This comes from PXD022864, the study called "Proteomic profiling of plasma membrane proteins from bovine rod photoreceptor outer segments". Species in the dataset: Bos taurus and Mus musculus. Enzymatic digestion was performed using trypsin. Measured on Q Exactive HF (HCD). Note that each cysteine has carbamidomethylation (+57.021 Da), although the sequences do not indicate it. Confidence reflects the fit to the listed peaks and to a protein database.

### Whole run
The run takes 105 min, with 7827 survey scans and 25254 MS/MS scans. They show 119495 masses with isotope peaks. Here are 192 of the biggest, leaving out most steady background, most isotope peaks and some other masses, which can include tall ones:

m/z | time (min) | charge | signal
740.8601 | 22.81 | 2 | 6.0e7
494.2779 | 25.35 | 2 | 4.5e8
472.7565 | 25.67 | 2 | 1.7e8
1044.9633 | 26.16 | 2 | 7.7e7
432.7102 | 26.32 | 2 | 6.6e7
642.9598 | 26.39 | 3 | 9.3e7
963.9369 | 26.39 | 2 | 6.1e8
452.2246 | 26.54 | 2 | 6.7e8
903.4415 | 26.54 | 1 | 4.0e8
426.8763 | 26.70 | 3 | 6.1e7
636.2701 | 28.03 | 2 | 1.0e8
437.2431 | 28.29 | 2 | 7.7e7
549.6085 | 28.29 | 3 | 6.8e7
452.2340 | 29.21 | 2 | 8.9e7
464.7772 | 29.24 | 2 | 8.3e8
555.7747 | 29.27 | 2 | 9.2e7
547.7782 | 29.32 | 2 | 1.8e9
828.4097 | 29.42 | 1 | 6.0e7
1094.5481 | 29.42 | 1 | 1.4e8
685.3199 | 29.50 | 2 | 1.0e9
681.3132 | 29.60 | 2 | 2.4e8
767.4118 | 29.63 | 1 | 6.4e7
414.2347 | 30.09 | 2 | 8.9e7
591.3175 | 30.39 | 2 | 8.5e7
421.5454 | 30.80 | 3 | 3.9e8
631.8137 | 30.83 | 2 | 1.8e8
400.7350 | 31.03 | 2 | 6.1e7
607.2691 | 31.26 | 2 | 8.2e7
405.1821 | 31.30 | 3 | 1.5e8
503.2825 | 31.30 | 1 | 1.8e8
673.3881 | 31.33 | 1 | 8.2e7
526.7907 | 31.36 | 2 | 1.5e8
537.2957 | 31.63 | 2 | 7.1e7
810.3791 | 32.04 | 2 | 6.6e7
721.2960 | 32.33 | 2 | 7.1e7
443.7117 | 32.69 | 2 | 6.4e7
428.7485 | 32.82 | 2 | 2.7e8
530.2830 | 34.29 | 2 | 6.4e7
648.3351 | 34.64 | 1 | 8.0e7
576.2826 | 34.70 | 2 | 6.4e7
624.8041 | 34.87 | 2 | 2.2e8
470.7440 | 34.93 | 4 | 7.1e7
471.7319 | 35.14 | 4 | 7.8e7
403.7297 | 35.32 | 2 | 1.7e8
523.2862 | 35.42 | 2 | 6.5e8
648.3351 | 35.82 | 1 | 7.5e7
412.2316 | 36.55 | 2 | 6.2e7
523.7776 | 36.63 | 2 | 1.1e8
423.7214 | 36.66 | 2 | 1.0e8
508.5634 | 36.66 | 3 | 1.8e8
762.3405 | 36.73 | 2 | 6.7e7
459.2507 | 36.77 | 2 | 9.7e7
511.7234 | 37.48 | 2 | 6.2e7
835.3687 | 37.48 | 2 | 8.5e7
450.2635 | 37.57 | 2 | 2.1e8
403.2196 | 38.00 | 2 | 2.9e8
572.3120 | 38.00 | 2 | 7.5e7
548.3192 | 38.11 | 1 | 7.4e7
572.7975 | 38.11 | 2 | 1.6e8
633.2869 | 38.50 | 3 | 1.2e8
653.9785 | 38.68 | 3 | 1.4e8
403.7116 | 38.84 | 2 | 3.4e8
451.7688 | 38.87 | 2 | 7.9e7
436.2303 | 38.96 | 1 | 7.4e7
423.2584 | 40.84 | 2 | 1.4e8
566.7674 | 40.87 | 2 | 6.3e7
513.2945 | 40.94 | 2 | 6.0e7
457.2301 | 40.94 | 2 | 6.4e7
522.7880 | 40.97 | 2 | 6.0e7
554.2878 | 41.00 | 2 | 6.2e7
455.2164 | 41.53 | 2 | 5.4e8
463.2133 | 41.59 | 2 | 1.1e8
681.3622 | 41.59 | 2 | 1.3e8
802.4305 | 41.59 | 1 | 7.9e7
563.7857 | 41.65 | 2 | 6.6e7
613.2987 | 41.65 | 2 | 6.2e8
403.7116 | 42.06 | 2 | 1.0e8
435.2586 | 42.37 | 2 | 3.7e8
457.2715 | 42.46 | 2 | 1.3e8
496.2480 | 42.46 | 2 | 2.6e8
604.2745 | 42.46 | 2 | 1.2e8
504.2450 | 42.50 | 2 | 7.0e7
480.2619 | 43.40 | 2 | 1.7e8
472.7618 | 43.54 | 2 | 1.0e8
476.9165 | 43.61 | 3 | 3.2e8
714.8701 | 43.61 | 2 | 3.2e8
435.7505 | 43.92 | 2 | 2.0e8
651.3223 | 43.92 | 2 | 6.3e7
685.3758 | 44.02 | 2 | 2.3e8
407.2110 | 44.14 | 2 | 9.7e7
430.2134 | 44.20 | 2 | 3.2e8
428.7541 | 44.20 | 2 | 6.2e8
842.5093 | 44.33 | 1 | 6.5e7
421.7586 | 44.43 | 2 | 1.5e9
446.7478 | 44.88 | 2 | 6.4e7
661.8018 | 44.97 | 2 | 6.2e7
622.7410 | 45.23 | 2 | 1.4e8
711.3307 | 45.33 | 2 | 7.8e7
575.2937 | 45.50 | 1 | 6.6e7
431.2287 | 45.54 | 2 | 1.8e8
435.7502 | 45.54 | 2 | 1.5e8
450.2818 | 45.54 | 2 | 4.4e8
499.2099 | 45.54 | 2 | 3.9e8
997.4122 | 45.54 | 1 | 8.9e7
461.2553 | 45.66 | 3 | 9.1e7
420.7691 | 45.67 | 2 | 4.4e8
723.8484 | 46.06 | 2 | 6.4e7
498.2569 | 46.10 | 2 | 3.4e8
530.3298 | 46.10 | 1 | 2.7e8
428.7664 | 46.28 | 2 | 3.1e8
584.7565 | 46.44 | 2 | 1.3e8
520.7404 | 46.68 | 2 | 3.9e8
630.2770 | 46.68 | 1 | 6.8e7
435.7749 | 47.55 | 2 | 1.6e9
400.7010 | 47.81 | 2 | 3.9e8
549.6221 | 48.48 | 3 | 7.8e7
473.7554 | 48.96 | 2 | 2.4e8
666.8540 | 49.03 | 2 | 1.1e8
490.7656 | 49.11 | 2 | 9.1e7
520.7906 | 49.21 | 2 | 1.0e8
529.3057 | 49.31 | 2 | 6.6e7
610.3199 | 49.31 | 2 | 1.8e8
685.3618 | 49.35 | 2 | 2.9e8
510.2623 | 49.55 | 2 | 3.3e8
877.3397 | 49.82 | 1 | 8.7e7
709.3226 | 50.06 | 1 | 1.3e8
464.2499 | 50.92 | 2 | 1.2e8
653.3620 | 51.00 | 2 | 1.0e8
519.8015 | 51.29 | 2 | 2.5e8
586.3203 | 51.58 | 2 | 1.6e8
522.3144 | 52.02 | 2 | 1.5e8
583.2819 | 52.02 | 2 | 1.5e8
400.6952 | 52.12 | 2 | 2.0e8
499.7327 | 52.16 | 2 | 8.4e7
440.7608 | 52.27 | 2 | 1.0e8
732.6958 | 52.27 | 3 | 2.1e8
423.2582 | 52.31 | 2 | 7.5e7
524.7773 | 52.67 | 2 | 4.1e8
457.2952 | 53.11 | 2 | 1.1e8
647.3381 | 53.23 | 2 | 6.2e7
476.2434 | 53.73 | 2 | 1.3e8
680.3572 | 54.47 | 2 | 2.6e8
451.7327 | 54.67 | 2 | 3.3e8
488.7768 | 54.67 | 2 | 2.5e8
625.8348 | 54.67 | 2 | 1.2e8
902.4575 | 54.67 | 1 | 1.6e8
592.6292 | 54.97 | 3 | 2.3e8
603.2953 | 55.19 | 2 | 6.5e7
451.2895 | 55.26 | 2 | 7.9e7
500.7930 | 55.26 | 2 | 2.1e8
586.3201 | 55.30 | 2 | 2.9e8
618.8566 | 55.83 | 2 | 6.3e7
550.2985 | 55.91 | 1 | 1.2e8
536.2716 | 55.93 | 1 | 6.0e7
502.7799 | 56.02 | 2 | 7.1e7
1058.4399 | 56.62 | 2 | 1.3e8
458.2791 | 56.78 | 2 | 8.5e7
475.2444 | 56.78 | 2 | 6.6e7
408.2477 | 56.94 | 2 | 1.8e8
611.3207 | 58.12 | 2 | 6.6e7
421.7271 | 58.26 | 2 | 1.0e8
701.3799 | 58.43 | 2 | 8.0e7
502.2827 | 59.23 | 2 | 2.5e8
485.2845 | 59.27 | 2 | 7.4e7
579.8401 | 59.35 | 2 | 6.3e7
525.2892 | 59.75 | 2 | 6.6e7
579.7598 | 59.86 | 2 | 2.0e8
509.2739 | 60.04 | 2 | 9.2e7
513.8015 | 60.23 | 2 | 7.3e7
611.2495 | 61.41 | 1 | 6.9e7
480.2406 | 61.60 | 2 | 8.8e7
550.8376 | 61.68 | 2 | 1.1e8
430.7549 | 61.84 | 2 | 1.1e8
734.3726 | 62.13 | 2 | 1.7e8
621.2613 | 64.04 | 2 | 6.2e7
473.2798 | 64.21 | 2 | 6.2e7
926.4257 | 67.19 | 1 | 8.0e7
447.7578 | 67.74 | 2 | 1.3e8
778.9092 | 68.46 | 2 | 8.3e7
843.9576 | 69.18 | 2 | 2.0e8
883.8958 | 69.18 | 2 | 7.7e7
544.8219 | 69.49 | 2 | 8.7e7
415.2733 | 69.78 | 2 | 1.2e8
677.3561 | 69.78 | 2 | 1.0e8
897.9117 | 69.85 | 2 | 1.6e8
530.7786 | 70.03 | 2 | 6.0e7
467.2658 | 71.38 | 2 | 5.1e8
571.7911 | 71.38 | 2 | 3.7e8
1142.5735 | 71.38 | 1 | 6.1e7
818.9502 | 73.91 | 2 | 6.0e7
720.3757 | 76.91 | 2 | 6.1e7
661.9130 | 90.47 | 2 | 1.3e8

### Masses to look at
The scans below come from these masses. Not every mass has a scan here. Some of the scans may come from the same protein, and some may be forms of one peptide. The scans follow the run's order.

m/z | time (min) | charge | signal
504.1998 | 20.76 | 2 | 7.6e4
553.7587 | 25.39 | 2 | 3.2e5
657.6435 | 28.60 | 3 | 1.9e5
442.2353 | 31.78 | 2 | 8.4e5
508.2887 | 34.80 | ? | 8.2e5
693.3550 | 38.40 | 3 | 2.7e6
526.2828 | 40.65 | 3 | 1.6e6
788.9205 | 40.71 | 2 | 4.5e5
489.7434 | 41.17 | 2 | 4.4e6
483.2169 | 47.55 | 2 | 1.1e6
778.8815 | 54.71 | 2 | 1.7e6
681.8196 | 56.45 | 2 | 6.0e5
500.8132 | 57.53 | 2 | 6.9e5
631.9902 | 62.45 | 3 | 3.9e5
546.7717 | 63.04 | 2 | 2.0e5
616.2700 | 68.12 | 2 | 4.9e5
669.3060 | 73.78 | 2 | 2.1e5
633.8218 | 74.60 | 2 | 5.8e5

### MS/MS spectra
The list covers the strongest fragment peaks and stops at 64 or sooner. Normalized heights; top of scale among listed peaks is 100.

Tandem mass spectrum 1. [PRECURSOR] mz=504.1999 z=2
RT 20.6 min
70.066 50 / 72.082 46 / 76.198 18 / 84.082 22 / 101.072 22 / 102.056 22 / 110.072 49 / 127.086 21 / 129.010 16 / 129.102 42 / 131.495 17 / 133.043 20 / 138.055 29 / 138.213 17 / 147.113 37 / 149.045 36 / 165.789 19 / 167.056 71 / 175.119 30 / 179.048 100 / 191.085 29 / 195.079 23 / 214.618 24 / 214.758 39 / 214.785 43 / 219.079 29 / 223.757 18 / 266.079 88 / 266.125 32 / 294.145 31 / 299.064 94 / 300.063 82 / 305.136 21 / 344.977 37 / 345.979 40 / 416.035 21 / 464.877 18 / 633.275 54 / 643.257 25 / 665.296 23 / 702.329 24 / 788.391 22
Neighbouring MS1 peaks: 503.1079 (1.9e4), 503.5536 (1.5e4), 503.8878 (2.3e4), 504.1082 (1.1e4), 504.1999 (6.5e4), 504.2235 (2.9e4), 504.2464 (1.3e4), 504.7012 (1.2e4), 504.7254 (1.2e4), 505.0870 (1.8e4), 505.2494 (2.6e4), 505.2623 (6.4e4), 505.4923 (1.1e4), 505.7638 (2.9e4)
Plausible peptides:
1) HQTM[+15.9949]EVSC - secure, 98%
Protein: Protein NDRG3 (Ndrg3, Q9QYF9)
Marked peaks: 72.082 -> V immonium, 101.072 -> Q immonium, 102.056 -> E immonium, 110.072 -> H immonium, 133.043 -> C(cam) immonium, 179.048 -> y1, 266.079 -> y2, 266.125 -> b2, 643.257 -> b5

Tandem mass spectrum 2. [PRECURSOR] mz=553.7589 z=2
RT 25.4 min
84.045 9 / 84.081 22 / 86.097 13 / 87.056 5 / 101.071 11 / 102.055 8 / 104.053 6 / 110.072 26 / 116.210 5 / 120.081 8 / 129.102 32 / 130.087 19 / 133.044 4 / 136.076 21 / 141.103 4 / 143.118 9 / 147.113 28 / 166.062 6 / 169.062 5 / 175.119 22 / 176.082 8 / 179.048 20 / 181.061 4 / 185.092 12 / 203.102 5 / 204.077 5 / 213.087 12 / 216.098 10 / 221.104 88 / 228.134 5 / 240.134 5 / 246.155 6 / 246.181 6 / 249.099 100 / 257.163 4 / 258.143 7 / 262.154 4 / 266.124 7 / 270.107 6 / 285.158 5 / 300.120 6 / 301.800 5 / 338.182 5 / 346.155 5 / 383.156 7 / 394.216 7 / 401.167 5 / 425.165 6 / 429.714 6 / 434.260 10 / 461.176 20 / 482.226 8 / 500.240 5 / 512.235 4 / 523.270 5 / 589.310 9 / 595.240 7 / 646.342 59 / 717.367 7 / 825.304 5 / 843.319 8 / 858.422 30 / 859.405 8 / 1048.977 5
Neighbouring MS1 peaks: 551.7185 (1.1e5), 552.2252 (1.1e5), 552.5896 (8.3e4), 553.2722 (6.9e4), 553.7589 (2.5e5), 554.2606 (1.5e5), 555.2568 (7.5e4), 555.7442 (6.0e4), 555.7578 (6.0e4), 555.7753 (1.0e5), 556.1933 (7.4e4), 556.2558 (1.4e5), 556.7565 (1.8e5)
Plausible peptides:
1) [-17.0265]-QHPDPDSTVK - secure, 99%
Protein: Lipopolysaccharide-responsive and beige-like anchor protein (Lrba, Q9ESE1)
Marked peaks: 84.045 -> a1, 84.081 -> K-NH3 immonium, 101.071 -> Q immonium, 110.072 -> H immonium, 129.102 -> y1-H2O, 130.087 -> y1-NH3, 147.113 -> y1, 185.092 -> internal PD-CO, 213.087 -> internal PD, 221.104 -> a2, 246.181 -> y2, 249.099 -> b2, 300.120 -> internal PDS, 346.155 -> b3, 401.167 -> internal PDST, 425.165 -> internal PDPD, 429.714 -> y8++, 434.260 -> y4, 461.176 -> b4, 646.342 -> y6, 843.319 -> b8-H2O, 858.422 -> y8

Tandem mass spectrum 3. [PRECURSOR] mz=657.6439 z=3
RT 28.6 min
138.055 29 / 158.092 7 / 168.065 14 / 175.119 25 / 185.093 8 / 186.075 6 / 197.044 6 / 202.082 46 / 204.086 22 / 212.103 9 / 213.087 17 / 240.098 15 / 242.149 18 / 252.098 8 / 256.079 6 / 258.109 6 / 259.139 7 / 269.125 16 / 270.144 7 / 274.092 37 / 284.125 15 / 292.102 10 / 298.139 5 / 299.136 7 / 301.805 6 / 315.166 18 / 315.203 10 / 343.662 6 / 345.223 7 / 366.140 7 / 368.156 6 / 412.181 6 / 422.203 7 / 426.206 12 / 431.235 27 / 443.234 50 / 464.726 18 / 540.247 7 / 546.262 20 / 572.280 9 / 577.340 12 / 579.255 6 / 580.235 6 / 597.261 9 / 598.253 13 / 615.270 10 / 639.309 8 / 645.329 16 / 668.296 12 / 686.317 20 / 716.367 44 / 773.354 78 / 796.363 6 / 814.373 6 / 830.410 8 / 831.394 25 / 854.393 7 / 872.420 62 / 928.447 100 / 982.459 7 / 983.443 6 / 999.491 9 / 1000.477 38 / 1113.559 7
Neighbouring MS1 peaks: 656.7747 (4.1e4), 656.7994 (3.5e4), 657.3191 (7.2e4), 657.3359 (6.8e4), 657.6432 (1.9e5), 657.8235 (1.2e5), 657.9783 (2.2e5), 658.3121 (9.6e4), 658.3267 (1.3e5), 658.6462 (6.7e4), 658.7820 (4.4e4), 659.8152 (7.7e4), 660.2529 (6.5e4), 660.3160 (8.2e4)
Plausible peptides:
1) QQEQTAQGTAPDAVDQQR - secure, 99%
Protein: Lipopolysaccharide-responsive and beige-like anchor protein (Lrba, Q9ESE1)
Marked peaks: 158.092 -> y1-NH3, 175.119 -> y1, 240.098 -> b2-NH3, 270.144 -> internal TAP, 284.125 -> internal APD, 368.156 -> b3-H2O, 431.235 -> y3, 464.726 -> y8++, 546.262 -> y4, 597.261 -> b5-H2O, 598.253 -> b5-NH3, 615.270 -> b5, 645.329 -> y5, 668.296 -> b6-H2O, 686.317 -> b6, 716.367 -> y6, 796.363 -> b7-H2O, 814.373 -> b7, 831.394 -> y7, 928.447 -> y8, 982.459 -> y9-NH3, 999.491 -> y9

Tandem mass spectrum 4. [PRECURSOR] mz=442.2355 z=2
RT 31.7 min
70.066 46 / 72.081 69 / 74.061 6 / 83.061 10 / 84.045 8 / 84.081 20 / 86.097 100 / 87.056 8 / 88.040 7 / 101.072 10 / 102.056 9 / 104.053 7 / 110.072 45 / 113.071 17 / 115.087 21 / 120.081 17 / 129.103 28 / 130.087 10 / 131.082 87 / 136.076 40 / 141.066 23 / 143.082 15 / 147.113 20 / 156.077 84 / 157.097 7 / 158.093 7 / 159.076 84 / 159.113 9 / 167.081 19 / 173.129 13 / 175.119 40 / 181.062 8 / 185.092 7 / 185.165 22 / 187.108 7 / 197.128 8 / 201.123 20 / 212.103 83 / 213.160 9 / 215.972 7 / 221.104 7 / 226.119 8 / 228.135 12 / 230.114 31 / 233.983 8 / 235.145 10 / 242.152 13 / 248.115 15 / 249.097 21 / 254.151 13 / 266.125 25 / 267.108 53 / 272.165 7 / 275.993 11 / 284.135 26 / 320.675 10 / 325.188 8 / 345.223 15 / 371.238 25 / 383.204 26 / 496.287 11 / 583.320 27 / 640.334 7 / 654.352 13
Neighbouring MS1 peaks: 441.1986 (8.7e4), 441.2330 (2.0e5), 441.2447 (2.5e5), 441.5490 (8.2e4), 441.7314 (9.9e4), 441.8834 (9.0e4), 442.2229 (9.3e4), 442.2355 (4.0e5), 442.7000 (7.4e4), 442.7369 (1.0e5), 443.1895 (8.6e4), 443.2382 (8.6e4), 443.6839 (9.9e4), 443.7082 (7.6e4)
Plausible peptides:
1) ASAASLVQH - secure, 99%
Protein: Retinal guanylyl cyclase 2 (Gucy2f, Q5SDA5)
Marked peaks: 72.081 -> V immonium, 84.045 -> Q-NH3 immonium, 86.097 -> L/I immonium, 101.072 -> Q immonium, 110.072 -> H immonium, 115.087 -> internal AA-CO, 131.082 -> a2, 141.066 -> b2-H2O, 143.082 -> internal AA, 156.077 -> y1, 159.076 -> b2, 173.129 -> internal SL-CO, 185.165 -> internal LV-CO, 201.123 -> internal SL, 212.103 -> b3-H2O, 213.160 -> internal LV, 228.135 -> internal VQ, 230.114 -> b3, 266.125 -> y2-H2O, 267.108 -> y2-NH3, 284.135 -> y2, 383.204 -> y3, 496.287 -> y4, 583.320 -> y5, 654.352 -> y6

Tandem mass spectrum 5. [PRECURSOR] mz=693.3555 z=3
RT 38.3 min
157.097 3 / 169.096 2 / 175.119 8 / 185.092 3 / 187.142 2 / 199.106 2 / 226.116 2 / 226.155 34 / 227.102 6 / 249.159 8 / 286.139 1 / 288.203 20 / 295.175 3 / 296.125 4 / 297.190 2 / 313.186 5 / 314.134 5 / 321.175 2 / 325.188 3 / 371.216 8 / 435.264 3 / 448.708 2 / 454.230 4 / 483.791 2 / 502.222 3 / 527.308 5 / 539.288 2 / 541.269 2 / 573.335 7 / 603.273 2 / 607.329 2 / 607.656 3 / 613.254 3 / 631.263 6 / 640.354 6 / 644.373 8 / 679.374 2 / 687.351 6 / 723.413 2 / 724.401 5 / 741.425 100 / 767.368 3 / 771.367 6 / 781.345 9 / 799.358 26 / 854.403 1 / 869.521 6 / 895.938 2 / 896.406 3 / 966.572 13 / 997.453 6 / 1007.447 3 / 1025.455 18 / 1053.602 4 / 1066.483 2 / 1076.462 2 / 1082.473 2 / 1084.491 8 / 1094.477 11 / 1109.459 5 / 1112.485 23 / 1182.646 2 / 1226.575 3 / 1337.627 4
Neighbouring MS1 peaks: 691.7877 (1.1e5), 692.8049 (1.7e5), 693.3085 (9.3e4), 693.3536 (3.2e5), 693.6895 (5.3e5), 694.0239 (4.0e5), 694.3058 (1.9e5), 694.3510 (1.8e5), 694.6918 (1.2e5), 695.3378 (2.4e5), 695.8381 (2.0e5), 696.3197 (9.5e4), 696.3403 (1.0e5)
Plausible peptides:
1) EESREPAPESPKPAGVEIR - secure, 99%
Protein: Dihydropyrimidinase-like 3 (Dpysl3, E9PWE8)
Marked peaks: 157.097 -> internal GV, 169.096 -> internal PA, 175.119 -> y1, 185.092 -> internal SP, 199.106 -> internal EP-CO, 226.116 -> internal PAG, 226.155 -> internal PK, 227.102 -> internal EP, 286.139 -> internal GVE, 288.203 -> y2, 295.175 -> internal SPK-H2O, 296.125 -> internal PES-H2O, 297.190 -> internal KPA, 313.186 -> internal SPK, 314.134 -> internal PES, 325.188 -> internal PAGV, 371.216 -> y7++, 435.264 -> y8++, 448.708 -> b8++, 454.230 -> internal PAGVE, 483.791 -> y9++, 502.222 -> b4, 527.308 -> y10++, 573.335 -> y5, 603.273 -> a5, 607.329 -> y17+++, 613.254 -> b5-H2O, 631.263 -> b5, 640.354 -> y12++, 644.373 -> y6, 687.351 -> precursor-H2O+++, 723.413 -> y7-H2O, 724.401 -> y14++, 741.425 -> y7, 771.367 -> a7, 781.345 -> b7-H2O, 799.358 -> b7, 869.521 -> y8, 895.938 -> b17++, 896.406 -> b8, 966.572 -> y9, 997.453 -> a9, 1007.447 -> b9-H2O, 1025.455 -> b9, 1053.602 -> y10, 1084.491 -> a10, 1094.477 -> b10-H2O, 1112.485 -> b10, 1182.646 -> y11, 1337.627 -> b12

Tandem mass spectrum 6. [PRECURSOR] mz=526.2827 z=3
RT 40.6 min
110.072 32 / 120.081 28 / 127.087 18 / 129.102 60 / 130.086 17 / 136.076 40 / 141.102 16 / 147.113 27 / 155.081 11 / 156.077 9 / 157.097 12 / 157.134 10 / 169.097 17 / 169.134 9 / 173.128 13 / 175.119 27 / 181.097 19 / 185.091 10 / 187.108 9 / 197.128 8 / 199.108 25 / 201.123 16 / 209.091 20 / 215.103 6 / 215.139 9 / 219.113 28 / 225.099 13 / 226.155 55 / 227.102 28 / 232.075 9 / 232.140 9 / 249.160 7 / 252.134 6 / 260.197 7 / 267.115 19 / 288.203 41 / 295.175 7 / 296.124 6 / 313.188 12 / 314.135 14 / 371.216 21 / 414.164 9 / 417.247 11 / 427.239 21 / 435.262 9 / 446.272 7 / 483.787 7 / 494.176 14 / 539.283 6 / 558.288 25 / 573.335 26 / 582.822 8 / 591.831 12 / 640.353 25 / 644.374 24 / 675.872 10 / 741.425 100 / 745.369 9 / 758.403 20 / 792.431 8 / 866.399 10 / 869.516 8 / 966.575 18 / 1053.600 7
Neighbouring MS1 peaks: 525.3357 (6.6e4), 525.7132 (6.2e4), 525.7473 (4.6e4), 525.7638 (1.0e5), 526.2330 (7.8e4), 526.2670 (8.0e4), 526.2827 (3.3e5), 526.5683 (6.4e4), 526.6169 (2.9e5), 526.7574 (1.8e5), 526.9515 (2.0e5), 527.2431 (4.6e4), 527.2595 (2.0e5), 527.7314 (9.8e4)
Relative to scan 5, the neutral mass is about 501.22 Da lighter. Recurring here: scan 5's y7, y7++, y8, y8++, y9, y9++, y10 and y12++.
Plausible peptides:
1) EPAPESPKPAGVEIR - secure, 99%
Protein: Dihydropyrimidinase-like 3 (Dpysl3, E9PWE8)
Marked peaks: 175.119 -> y1, 199.108 -> a2, 209.091 -> b2-H2O, 227.102 -> b2, 288.203 -> y2, 295.175 -> internal SPK-H2O, 296.124 -> internal PES-H2O, 313.188 -> internal SPK, 314.135 -> internal PES, 371.216 -> y7++, 417.247 -> y3, 427.239 -> y12+++, 435.262 -> y8++, 483.787 -> y9++, 539.283 -> internal PESPK, 573.335 -> y5, 582.822 -> y11-H2O++, 591.831 -> y11++, 640.353 -> y12++, 644.374 -> y6, 675.872 -> y13++, 741.425 -> y7, 869.516 -> y8, 966.575 -> y9, 1053.600 -> y10

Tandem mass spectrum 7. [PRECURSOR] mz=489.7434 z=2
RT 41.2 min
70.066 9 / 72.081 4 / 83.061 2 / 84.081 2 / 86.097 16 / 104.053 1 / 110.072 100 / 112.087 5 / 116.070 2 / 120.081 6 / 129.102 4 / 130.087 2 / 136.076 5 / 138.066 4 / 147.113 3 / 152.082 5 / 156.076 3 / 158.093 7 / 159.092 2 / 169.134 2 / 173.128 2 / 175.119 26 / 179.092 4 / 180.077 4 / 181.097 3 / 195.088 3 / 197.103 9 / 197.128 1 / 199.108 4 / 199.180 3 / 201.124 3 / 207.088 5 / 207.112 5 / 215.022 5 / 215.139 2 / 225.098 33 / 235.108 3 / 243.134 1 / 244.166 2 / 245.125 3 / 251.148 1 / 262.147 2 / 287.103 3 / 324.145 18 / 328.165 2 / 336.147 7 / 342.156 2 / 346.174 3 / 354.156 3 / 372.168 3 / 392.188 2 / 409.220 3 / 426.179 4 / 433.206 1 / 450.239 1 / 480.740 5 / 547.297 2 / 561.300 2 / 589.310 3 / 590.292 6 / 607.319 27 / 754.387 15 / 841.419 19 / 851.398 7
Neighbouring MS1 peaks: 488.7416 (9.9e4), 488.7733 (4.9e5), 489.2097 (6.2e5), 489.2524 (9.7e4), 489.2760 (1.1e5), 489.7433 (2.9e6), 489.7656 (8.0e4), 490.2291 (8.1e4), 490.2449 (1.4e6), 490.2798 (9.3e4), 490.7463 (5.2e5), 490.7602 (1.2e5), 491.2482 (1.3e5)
Plausible peptides:
1) HSFPTFSR - secure, 99%
Protein: Retinal guanylyl cyclase 2 (Gucy2f, Q5SDA5)
Marked peaks: 70.066 -> P immonium, 110.072 -> H immonium, 112.087 -> R-NH3 immonium, 120.081 -> F immonium, 158.093 -> y1-NH3, 175.119 -> y1, 181.097 -> internal PT-H2O, 197.103 -> a2, 199.108 -> internal PT, 207.088 -> b2-H2O, 207.112 -> internal SF-CO, 225.098 -> b2, 235.108 -> internal SF, 245.125 -> y2-NH3, 262.147 -> y2, 328.165 -> internal FPT-H2O, 346.174 -> internal FPT, 354.156 -> b3-H2O, 372.168 -> b3, 392.188 -> y3-NH3, 409.220 -> y3, 433.206 -> internal SFPT, 480.740 -> precursor-H2O++, 589.310 -> y5-H2O, 590.292 -> y5-NH3, 607.319 -> y5, 754.387 -> y6, 841.419 -> y7

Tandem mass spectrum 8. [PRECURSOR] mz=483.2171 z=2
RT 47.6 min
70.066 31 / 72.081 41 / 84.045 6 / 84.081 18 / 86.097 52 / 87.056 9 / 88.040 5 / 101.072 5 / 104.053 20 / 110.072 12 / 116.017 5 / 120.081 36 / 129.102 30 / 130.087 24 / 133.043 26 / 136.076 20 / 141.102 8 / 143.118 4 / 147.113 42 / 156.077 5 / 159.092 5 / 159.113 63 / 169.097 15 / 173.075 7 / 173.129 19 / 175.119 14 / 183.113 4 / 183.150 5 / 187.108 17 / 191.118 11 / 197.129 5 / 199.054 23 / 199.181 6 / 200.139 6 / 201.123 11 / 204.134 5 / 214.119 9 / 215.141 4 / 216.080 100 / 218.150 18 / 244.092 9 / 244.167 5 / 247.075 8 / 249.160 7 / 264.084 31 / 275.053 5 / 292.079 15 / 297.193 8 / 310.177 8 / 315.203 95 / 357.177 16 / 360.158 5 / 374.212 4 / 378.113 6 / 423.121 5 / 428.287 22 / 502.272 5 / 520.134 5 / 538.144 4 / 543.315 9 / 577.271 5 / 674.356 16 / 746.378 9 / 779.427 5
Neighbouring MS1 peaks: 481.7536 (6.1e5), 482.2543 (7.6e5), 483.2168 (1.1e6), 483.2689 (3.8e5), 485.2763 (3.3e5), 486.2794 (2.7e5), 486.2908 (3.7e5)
Plausible peptides:
1) CMMDLPAK - secure, 99%
Protein: Retinal guanylyl cyclase 2 (Gucy2f, Q5SDA5)
Marked peaks: 70.066 -> P immonium, 84.081 -> K-NH3 immonium, 86.097 -> L/I immonium, 88.040 -> D immonium, 104.053 -> M immonium, 129.102 -> y1-H2O, 130.087 -> y1-NH3, 133.043 -> a1, 141.102 -> internal PA-CO, 147.113 -> y1, 169.097 -> internal PA, 200.139 -> y2-H2O, 201.123 -> y2-NH3, 218.150 -> y2, 247.075 -> internal MD, 264.084 -> a2, 292.079 -> b2, 297.193 -> y3-H2O, 315.203 -> y3, 360.158 -> internal MDL, 378.113 -> internal MMD, 423.121 -> b3, 428.287 -> y4, 520.134 -> b4-H2O, 538.144 -> b4, 543.315 -> y5, 674.356 -> y6

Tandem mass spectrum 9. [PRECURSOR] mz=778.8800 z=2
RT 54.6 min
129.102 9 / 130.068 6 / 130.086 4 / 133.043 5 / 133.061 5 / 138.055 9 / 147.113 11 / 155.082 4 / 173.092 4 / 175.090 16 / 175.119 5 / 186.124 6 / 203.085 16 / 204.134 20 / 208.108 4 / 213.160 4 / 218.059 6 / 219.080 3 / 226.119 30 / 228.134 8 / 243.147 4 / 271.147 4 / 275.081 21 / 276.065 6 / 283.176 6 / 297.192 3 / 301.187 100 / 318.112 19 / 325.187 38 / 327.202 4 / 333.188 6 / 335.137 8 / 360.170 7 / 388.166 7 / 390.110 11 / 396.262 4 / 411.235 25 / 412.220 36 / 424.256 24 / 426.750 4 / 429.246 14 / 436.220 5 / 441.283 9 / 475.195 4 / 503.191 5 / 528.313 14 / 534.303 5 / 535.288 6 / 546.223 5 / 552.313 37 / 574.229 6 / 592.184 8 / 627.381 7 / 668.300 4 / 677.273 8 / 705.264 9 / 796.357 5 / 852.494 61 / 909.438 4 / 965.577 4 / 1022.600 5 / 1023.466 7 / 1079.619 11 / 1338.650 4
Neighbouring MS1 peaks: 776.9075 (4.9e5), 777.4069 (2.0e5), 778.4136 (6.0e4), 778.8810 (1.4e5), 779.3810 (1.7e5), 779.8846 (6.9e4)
Plausible peptides:
1) MADCGGLPQVVQPGK - secure, 99%
Protein: Protein NDRG3 (Ndrg3, Q9QYF9)
Marked peaks: 129.102 -> y1-H2O, 130.086 -> y1-NH3, 133.043 -> C(cam) immonium, 147.113 -> y1, 155.082 -> internal PG, 175.090 -> a2, 186.124 -> y2-H2O, 203.085 -> b2, 204.134 -> y2, 218.059 -> internal CG, 226.119 -> internal PQ, 228.134 -> internal QV, 275.081 -> internal CGG, 276.065 -> internal DC, 283.176 -> y3-H2O, 301.187 -> y3, 318.112 -> b3, 325.187 -> internal PQV, 327.202 -> internal QVV, 388.166 -> internal CGGL, 390.110 -> internal DCGG, 411.235 -> y4-H2O, 412.220 -> y4-NH3, 424.256 -> internal PQVV, 426.750 -> y8++, 429.246 -> y4, 528.313 -> y5, 552.313 -> internal PQVVQ, 592.184 -> b6, 627.381 -> y6, 677.273 -> a7, 705.264 -> b7, 852.494 -> y8, 965.577 -> y9, 1022.600 -> y10, 1079.619 -> y11

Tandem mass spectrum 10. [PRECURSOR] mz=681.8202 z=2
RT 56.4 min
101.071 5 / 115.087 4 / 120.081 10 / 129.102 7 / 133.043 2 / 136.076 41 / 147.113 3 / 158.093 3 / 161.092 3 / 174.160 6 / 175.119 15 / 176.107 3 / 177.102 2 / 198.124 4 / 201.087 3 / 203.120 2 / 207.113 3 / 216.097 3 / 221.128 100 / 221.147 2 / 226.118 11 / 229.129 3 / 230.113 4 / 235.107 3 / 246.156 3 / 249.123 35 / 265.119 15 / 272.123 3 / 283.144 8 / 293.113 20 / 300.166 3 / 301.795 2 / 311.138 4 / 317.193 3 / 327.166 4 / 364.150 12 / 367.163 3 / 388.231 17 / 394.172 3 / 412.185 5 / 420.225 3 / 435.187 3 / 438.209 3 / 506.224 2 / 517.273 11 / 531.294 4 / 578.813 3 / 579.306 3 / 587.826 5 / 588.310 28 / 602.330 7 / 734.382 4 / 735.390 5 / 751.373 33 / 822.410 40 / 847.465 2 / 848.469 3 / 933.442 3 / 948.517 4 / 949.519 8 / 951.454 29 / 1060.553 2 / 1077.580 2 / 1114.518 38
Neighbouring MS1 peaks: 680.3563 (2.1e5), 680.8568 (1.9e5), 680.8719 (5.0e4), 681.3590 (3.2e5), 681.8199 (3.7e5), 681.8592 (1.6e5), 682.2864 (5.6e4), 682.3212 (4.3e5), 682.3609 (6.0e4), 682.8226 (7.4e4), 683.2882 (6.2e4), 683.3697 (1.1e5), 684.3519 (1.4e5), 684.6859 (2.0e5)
Plausible peptides:
1) TFYEAYAEAAAR - secure, 99%
Protein: Retinal guanylyl cyclase 2 (Gucy2f, Q5SDA5)
Marked peaks: 120.081 -> F immonium, 136.076 -> Y immonium, 158.093 -> y1-NH3, 175.119 -> y1, 201.087 -> internal EA, 207.113 -> internal AY-CO, 221.128 -> a2, 229.129 -> y2-NH3, 235.107 -> internal AY, 246.156 -> y2, 249.123 -> b2, 265.119 -> internal YE-CO, 272.123 -> internal AEA, 283.144 -> internal FY-CO, 293.113 -> internal YE, 300.166 -> y3-NH3, 311.138 -> internal FY, 317.193 -> y3, 364.150 -> internal YEA, 388.231 -> y4, 394.172 -> b3-H2O, 412.185 -> b3, 435.187 -> internal EAYA, 517.273 -> y5, 588.310 -> y6, 751.373 -> y7, 822.410 -> y8, 933.442 -> y9-H2O, 951.454 -> y9, 1114.518 -> y10

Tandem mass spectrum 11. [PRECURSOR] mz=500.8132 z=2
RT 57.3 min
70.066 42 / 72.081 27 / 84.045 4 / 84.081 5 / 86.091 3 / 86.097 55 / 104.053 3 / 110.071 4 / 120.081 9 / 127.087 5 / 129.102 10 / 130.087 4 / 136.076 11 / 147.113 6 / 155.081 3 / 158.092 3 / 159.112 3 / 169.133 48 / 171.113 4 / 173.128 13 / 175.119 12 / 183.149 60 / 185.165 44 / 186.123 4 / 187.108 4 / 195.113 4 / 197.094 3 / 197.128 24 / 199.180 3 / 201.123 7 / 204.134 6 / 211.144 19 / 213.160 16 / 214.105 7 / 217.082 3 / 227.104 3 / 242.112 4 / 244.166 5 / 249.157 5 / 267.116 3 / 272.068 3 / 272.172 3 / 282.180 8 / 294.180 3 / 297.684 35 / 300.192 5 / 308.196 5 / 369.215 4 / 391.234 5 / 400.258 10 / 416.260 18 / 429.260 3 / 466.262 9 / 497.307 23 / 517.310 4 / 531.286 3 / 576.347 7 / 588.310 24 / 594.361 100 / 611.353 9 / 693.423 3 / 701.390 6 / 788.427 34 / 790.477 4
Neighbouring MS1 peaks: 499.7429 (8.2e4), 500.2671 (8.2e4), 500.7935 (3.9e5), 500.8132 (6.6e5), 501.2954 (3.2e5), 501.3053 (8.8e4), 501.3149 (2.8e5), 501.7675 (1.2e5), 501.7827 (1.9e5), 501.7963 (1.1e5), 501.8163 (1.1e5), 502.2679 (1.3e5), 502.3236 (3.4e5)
Plausible peptides:
1) PLPVPPPVGK - secure, 99%
Protein: Retinal guanylyl cyclase 2 (Gucy2f, Q5SDA5)
Marked peaks: 70.066 -> P immonium, 72.081 -> V immonium, 84.081 -> K-NH3 immonium, 86.097 -> L/I immonium, 129.102 -> y1-H2O, 130.087 -> y1-NH3, 147.113 -> y1, 169.133 -> internal PV-CO, 183.149 -> a2, 186.123 -> y2-H2O, 187.108 -> y2-NH3, 195.113 -> internal PP, 197.128 -> internal PV, 204.134 -> y2, 211.144 -> b2, 249.157 -> y5++, 294.180 -> internal PVP, 297.684 -> y6++, 308.196 -> b3, 391.234 -> internal PVPP, 400.258 -> y4, 497.307 -> y5, 594.361 -> y6, 693.423 -> y7, 790.477 -> y8

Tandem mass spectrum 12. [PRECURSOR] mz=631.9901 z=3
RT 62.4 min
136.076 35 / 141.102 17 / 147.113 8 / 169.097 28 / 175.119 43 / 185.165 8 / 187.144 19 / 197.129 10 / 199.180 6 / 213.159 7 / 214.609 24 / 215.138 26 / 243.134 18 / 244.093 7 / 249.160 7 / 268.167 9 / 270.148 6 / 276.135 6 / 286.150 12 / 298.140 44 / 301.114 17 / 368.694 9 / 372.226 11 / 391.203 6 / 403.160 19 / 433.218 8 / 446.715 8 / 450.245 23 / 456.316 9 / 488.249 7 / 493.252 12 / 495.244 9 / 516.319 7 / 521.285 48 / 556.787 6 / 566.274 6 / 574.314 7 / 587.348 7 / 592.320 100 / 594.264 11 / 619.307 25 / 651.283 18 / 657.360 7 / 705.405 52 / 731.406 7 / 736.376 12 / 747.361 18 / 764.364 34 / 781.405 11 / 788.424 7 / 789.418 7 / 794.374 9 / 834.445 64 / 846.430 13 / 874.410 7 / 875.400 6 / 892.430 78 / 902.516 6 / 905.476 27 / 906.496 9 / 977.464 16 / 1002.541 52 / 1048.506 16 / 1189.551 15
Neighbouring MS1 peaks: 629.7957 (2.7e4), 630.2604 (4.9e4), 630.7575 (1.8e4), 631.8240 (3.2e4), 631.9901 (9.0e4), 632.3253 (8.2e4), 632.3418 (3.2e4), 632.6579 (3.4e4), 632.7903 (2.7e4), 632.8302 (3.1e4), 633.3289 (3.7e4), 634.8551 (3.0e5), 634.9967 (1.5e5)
Plausible peptides:
1) DGQVGHGLQPAEIAAFQR - secure, 99%
Protein: Retinal guanylyl cyclase 2 (Gucy2f, Q5SDA5)
Marked peaks: 141.102 -> internal PA-CO, 169.097 -> internal PA, 175.119 -> y1, 215.138 -> internal EI-CO, 243.134 -> internal EI, 276.135 -> internal FQ, 286.150 -> y2-NH3, 298.140 -> internal PAE, 301.114 -> b3, 433.218 -> y3-NH3, 446.715 -> b9++, 450.245 -> y3, 493.252 -> y9-NH3++, 495.244 -> b10++, 521.285 -> y4, 556.787 -> y10-H2O++, 592.320 -> y5, 594.264 -> b6, 651.283 -> b7, 705.405 -> y6, 736.376 -> a8, 764.364 -> b8, 788.424 -> y15-H2O++, 834.445 -> y7, 874.410 -> b9-H2O, 875.400 -> b9-NH3, 892.430 -> b9, 905.476 -> y8, 1002.541 -> y9, 1189.551 -> b12

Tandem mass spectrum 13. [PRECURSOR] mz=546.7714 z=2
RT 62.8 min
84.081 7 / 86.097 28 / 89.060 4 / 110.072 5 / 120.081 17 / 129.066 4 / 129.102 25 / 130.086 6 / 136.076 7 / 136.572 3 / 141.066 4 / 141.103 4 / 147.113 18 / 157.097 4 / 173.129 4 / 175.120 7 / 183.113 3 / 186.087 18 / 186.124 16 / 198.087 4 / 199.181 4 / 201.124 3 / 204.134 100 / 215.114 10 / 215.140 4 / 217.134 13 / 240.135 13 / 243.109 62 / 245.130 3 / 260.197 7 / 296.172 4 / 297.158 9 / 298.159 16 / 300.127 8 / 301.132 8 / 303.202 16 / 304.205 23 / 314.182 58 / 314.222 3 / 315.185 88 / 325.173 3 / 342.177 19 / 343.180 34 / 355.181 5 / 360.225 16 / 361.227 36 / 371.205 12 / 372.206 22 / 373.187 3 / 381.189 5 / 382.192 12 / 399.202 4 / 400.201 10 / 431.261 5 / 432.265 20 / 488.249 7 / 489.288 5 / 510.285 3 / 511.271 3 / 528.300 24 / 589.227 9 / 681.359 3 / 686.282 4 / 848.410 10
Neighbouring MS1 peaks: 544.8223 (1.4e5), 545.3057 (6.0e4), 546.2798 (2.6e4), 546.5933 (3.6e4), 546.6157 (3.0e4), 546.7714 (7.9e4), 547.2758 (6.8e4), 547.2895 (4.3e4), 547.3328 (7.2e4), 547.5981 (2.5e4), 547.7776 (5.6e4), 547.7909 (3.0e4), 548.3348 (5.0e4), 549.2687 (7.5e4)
Plausible peptides:
1) FPPGDFGDIK - probable, 95%
Protein: Retinal guanylyl cyclase 2 (Gucy2f, Q5SDA5)
Marked peaks: 84.081 -> K-NH3 immonium, 86.097 -> L/I immonium, 120.081 -> F immonium, 129.102 -> y1-H2O, 130.086 -> y1-NH3, 147.113 -> y1, 217.134 -> a2, 245.130 -> b2, 260.197 -> y2, 314.182 -> a3, 342.177 -> b3, 371.205 -> a4, 381.189 -> b4-H2O, 399.202 -> b4, 589.227 -> internal PGDFGD, 848.410 -> y8

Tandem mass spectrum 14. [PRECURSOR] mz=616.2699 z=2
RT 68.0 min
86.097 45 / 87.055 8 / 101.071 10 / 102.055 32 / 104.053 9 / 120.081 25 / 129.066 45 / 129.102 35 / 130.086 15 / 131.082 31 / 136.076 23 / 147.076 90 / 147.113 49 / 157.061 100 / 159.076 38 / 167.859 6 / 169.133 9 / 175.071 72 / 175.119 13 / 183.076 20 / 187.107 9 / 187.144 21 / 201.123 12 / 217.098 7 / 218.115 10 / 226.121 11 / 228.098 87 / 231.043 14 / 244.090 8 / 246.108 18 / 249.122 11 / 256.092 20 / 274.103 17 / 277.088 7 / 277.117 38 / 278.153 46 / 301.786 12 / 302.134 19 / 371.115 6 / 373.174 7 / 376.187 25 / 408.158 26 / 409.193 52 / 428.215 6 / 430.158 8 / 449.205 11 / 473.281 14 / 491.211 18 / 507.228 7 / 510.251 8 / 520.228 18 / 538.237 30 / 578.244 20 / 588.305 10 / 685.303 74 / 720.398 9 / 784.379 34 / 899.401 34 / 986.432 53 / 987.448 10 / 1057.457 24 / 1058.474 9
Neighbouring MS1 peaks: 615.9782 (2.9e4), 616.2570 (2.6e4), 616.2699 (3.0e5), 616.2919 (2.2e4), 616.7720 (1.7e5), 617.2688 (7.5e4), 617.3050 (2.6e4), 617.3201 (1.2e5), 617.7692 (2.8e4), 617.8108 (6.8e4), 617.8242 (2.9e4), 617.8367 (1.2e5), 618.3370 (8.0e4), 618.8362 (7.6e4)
Plausible peptides:
1) SSASDVFEMMK - secure, 99%
Protein: Retinal guanylyl cyclase 2 (Gucy2f, Q5SDA5)
Marked peaks: 102.055 -> E immonium, 104.053 -> M immonium, 120.081 -> F immonium, 129.102 -> y1-H2O, 130.086 -> y1-NH3, 131.082 -> internal SA-CO, 147.076 -> a2, 147.113 -> y1, 157.061 -> b2-H2O, 159.076 -> internal SA, 175.071 -> b2, 218.115 -> a3, 228.098 -> b3-H2O, 246.108 -> b3, 249.122 -> internal FE-CO, 256.092 -> internal ASD-H2O, 274.103 -> internal ASD, 277.117 -> internal FE, 278.153 -> y2, 302.134 -> internal SDV, 373.174 -> internal ASDV, 376.187 -> internal VFE, 408.158 -> internal FEM, 409.193 -> y3, 430.158 -> b5-H2O, 449.205 -> internal SDVF, 491.211 -> internal DVFE, 507.228 -> internal VFEM, 520.228 -> y4-H2O, 538.237 -> y4, 685.303 -> y5, 784.379 -> y6, 899.401 -> y7, 986.432 -> y8

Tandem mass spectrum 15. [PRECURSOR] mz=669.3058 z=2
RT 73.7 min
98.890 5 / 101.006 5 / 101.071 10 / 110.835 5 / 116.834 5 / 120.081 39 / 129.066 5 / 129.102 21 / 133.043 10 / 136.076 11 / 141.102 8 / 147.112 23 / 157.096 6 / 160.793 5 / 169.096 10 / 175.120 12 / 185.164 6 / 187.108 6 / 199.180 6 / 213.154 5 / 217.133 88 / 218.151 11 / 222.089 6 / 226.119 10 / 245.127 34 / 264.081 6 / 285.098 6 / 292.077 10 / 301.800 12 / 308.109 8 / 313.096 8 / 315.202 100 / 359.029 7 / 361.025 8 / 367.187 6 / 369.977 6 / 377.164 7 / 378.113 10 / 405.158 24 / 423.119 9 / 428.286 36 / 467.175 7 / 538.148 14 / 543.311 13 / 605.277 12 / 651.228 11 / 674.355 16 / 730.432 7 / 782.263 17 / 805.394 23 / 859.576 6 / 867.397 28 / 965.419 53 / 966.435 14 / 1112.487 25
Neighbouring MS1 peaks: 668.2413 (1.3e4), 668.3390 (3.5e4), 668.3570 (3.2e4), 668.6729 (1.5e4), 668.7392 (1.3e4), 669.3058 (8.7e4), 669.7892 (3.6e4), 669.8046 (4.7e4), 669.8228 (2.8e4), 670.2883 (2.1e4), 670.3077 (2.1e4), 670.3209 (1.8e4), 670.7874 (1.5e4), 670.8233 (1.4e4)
Against scan 8, the neutral mass is about 372.18 Da heavier. The peaks in common include that scan's y1, y2, y3, y4, y5 and y6.
Plausible peptides:
1) GAPFCMMDLPAK - secure, 99%
Protein: Retinal guanylyl cyclase 2 (Gucy2f, Q5SDA5)
Marked peaks: 101.071 -> a2, 120.081 -> F immonium, 129.066 -> b2, 129.102 -> y1-H2O, 133.043 -> C(cam) immonium, 141.102 -> internal AP-CO, 147.112 -> y1, 169.096 -> internal AP, 217.133 -> internal PF-CO, 218.151 -> y2, 226.119 -> b3, 245.127 -> internal PF, 264.081 -> internal CM-CO, 292.077 -> internal CM, 308.109 -> internal FC, 315.202 -> y3, 378.113 -> internal MMD, 405.158 -> internal PFC, 423.119 -> internal CMM, 428.286 -> y4, 538.148 -> internal CMMD, 543.311 -> y5, 605.277 -> y10++, 674.355 -> y6, 782.263 -> internal PFCMMD, 805.394 -> y7, 965.419 -> y8, 1112.487 -> y9

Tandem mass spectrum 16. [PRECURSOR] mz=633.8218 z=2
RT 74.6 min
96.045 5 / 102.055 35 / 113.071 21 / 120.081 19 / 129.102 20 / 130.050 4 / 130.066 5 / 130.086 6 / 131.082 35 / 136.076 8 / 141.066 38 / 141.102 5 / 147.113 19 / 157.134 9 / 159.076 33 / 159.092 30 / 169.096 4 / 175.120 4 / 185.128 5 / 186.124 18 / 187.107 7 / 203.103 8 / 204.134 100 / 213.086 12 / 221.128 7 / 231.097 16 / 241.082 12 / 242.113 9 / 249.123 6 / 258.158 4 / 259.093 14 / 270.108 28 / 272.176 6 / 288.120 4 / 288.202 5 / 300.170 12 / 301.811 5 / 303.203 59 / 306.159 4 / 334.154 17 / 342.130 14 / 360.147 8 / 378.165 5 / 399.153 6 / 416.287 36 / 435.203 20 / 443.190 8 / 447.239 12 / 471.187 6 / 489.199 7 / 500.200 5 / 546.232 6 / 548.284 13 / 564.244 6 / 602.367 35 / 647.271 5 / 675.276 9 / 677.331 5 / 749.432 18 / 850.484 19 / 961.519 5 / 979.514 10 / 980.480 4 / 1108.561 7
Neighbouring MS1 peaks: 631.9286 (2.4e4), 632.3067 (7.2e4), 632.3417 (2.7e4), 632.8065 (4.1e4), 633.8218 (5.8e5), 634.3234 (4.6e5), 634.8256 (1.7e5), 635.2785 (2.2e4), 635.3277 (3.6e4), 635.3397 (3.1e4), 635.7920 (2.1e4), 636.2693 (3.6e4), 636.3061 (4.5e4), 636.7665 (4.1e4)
Plausible peptides:
1) GTEETFWLVGK - secure, 99%
Protein: Retinal guanylyl cyclase 2 (Gucy2f, Q5SDA5)
Marked peaks: 102.055 -> E immonium, 120.081 -> F immonium, 129.102 -> y1-H2O, 130.086 -> y1-NH3, 131.082 -> a2, 141.066 -> b2-H2O, 147.113 -> y1, 159.076 -> b2, 159.092 -> W immonium, 186.124 -> y2-H2O, 187.107 -> y2-NH3, 203.103 -> internal TE-CO, 204.134 -> y2, 213.086 -> internal TE-H2O, 221.128 -> internal TF-CO, 231.097 -> internal TE, 241.082 -> internal EE-H2O, 249.123 -> internal TF, 259.093 -> internal EE, 270.108 -> b3-H2O, 272.176 -> internal WL-CO, 288.120 -> b3, 300.170 -> internal WL, 303.203 -> y3, 306.159 -> internal FW-CO, 334.154 -> internal FW, 378.165 -> internal ETF, 399.153 -> b4-H2O, 416.287 -> y4, 435.203 -> internal TFW, 447.239 -> internal FWL, 500.200 -> b5-H2O, 548.284 -> internal TFWL, 564.244 -> internal ETFW, 602.367 -> y5, 647.271 -> b6-H2O, 749.432 -> y6, 850.484 -> y7, 961.519 -> y8-H2O, 1108.561 -> y9

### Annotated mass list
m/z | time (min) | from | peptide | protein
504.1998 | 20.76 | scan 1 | HQTM[+15.9949]EVSC | Ndrg3
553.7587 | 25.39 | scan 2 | [-17.0265]-QHPDPDSTVK | Lrba
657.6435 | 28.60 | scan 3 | QQEQTAQGTAPDAVDQQR | Lrba
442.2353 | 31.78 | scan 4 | ASAASLVQH | Gucy2f
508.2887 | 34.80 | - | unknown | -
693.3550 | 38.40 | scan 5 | EESREPAPESPKPAGVEIR | Dpysl3
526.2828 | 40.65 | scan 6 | EPAPESPKPAGVEIR | Dpysl3
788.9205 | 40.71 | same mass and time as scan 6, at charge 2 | EPAPESPKPAGVEIR | Dpysl3
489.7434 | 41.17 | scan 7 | HSFPTFSR | Gucy2f
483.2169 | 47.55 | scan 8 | CMMDLPAK | Gucy2f
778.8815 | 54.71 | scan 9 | MADCGGLPQVVQPGK | Ndrg3
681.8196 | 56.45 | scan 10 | TFYEAYAEAAAR | Gucy2f
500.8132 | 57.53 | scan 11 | PLPVPPPVGK | Gucy2f
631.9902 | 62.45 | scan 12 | DGQVGHGLQPAEIAAFQR | Gucy2f
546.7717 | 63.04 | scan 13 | FPPGDFGDIK | Gucy2f
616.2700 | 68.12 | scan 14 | SSASDVFEMMK | Gucy2f
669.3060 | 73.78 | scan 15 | GAPFCMMDLPAK | Gucy2f
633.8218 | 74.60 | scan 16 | GTEETFWLVGK | Gucy2f

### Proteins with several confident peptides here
- Scans 1 and 9: 2 peptides of Protein NDRG3 (Ndrg3, Q9QYF9). These scans cover residues 287-301 and 368-375 of its 375 residues.
- Scans 2 and 3: 2 peptides of Lipopolysaccharide-responsive and beige-like anchor protein (Lrba, Q9ESE1). These scans cover residues 803-812 and 1276-1293 of its 2856 residues.
- Scans 4, 7, 8, 10, 11, 12, 13, 14, 15 and 16: 10 peptides of Retinal guanylyl cyclase 2 (Gucy2f, Q5SDA5). These scans cover residues 160-167, 322-333, 373-381, 576-585, 589-599, 747-758, 1053-1063 and 1069-1096 of its 1108 residues.
- Scans 5 and 6: 2 peptides of Dihydropyrimidinase-like 3 (Dpysl3, E9PWE8). These scans cover residues 92-110 of its 683 residues.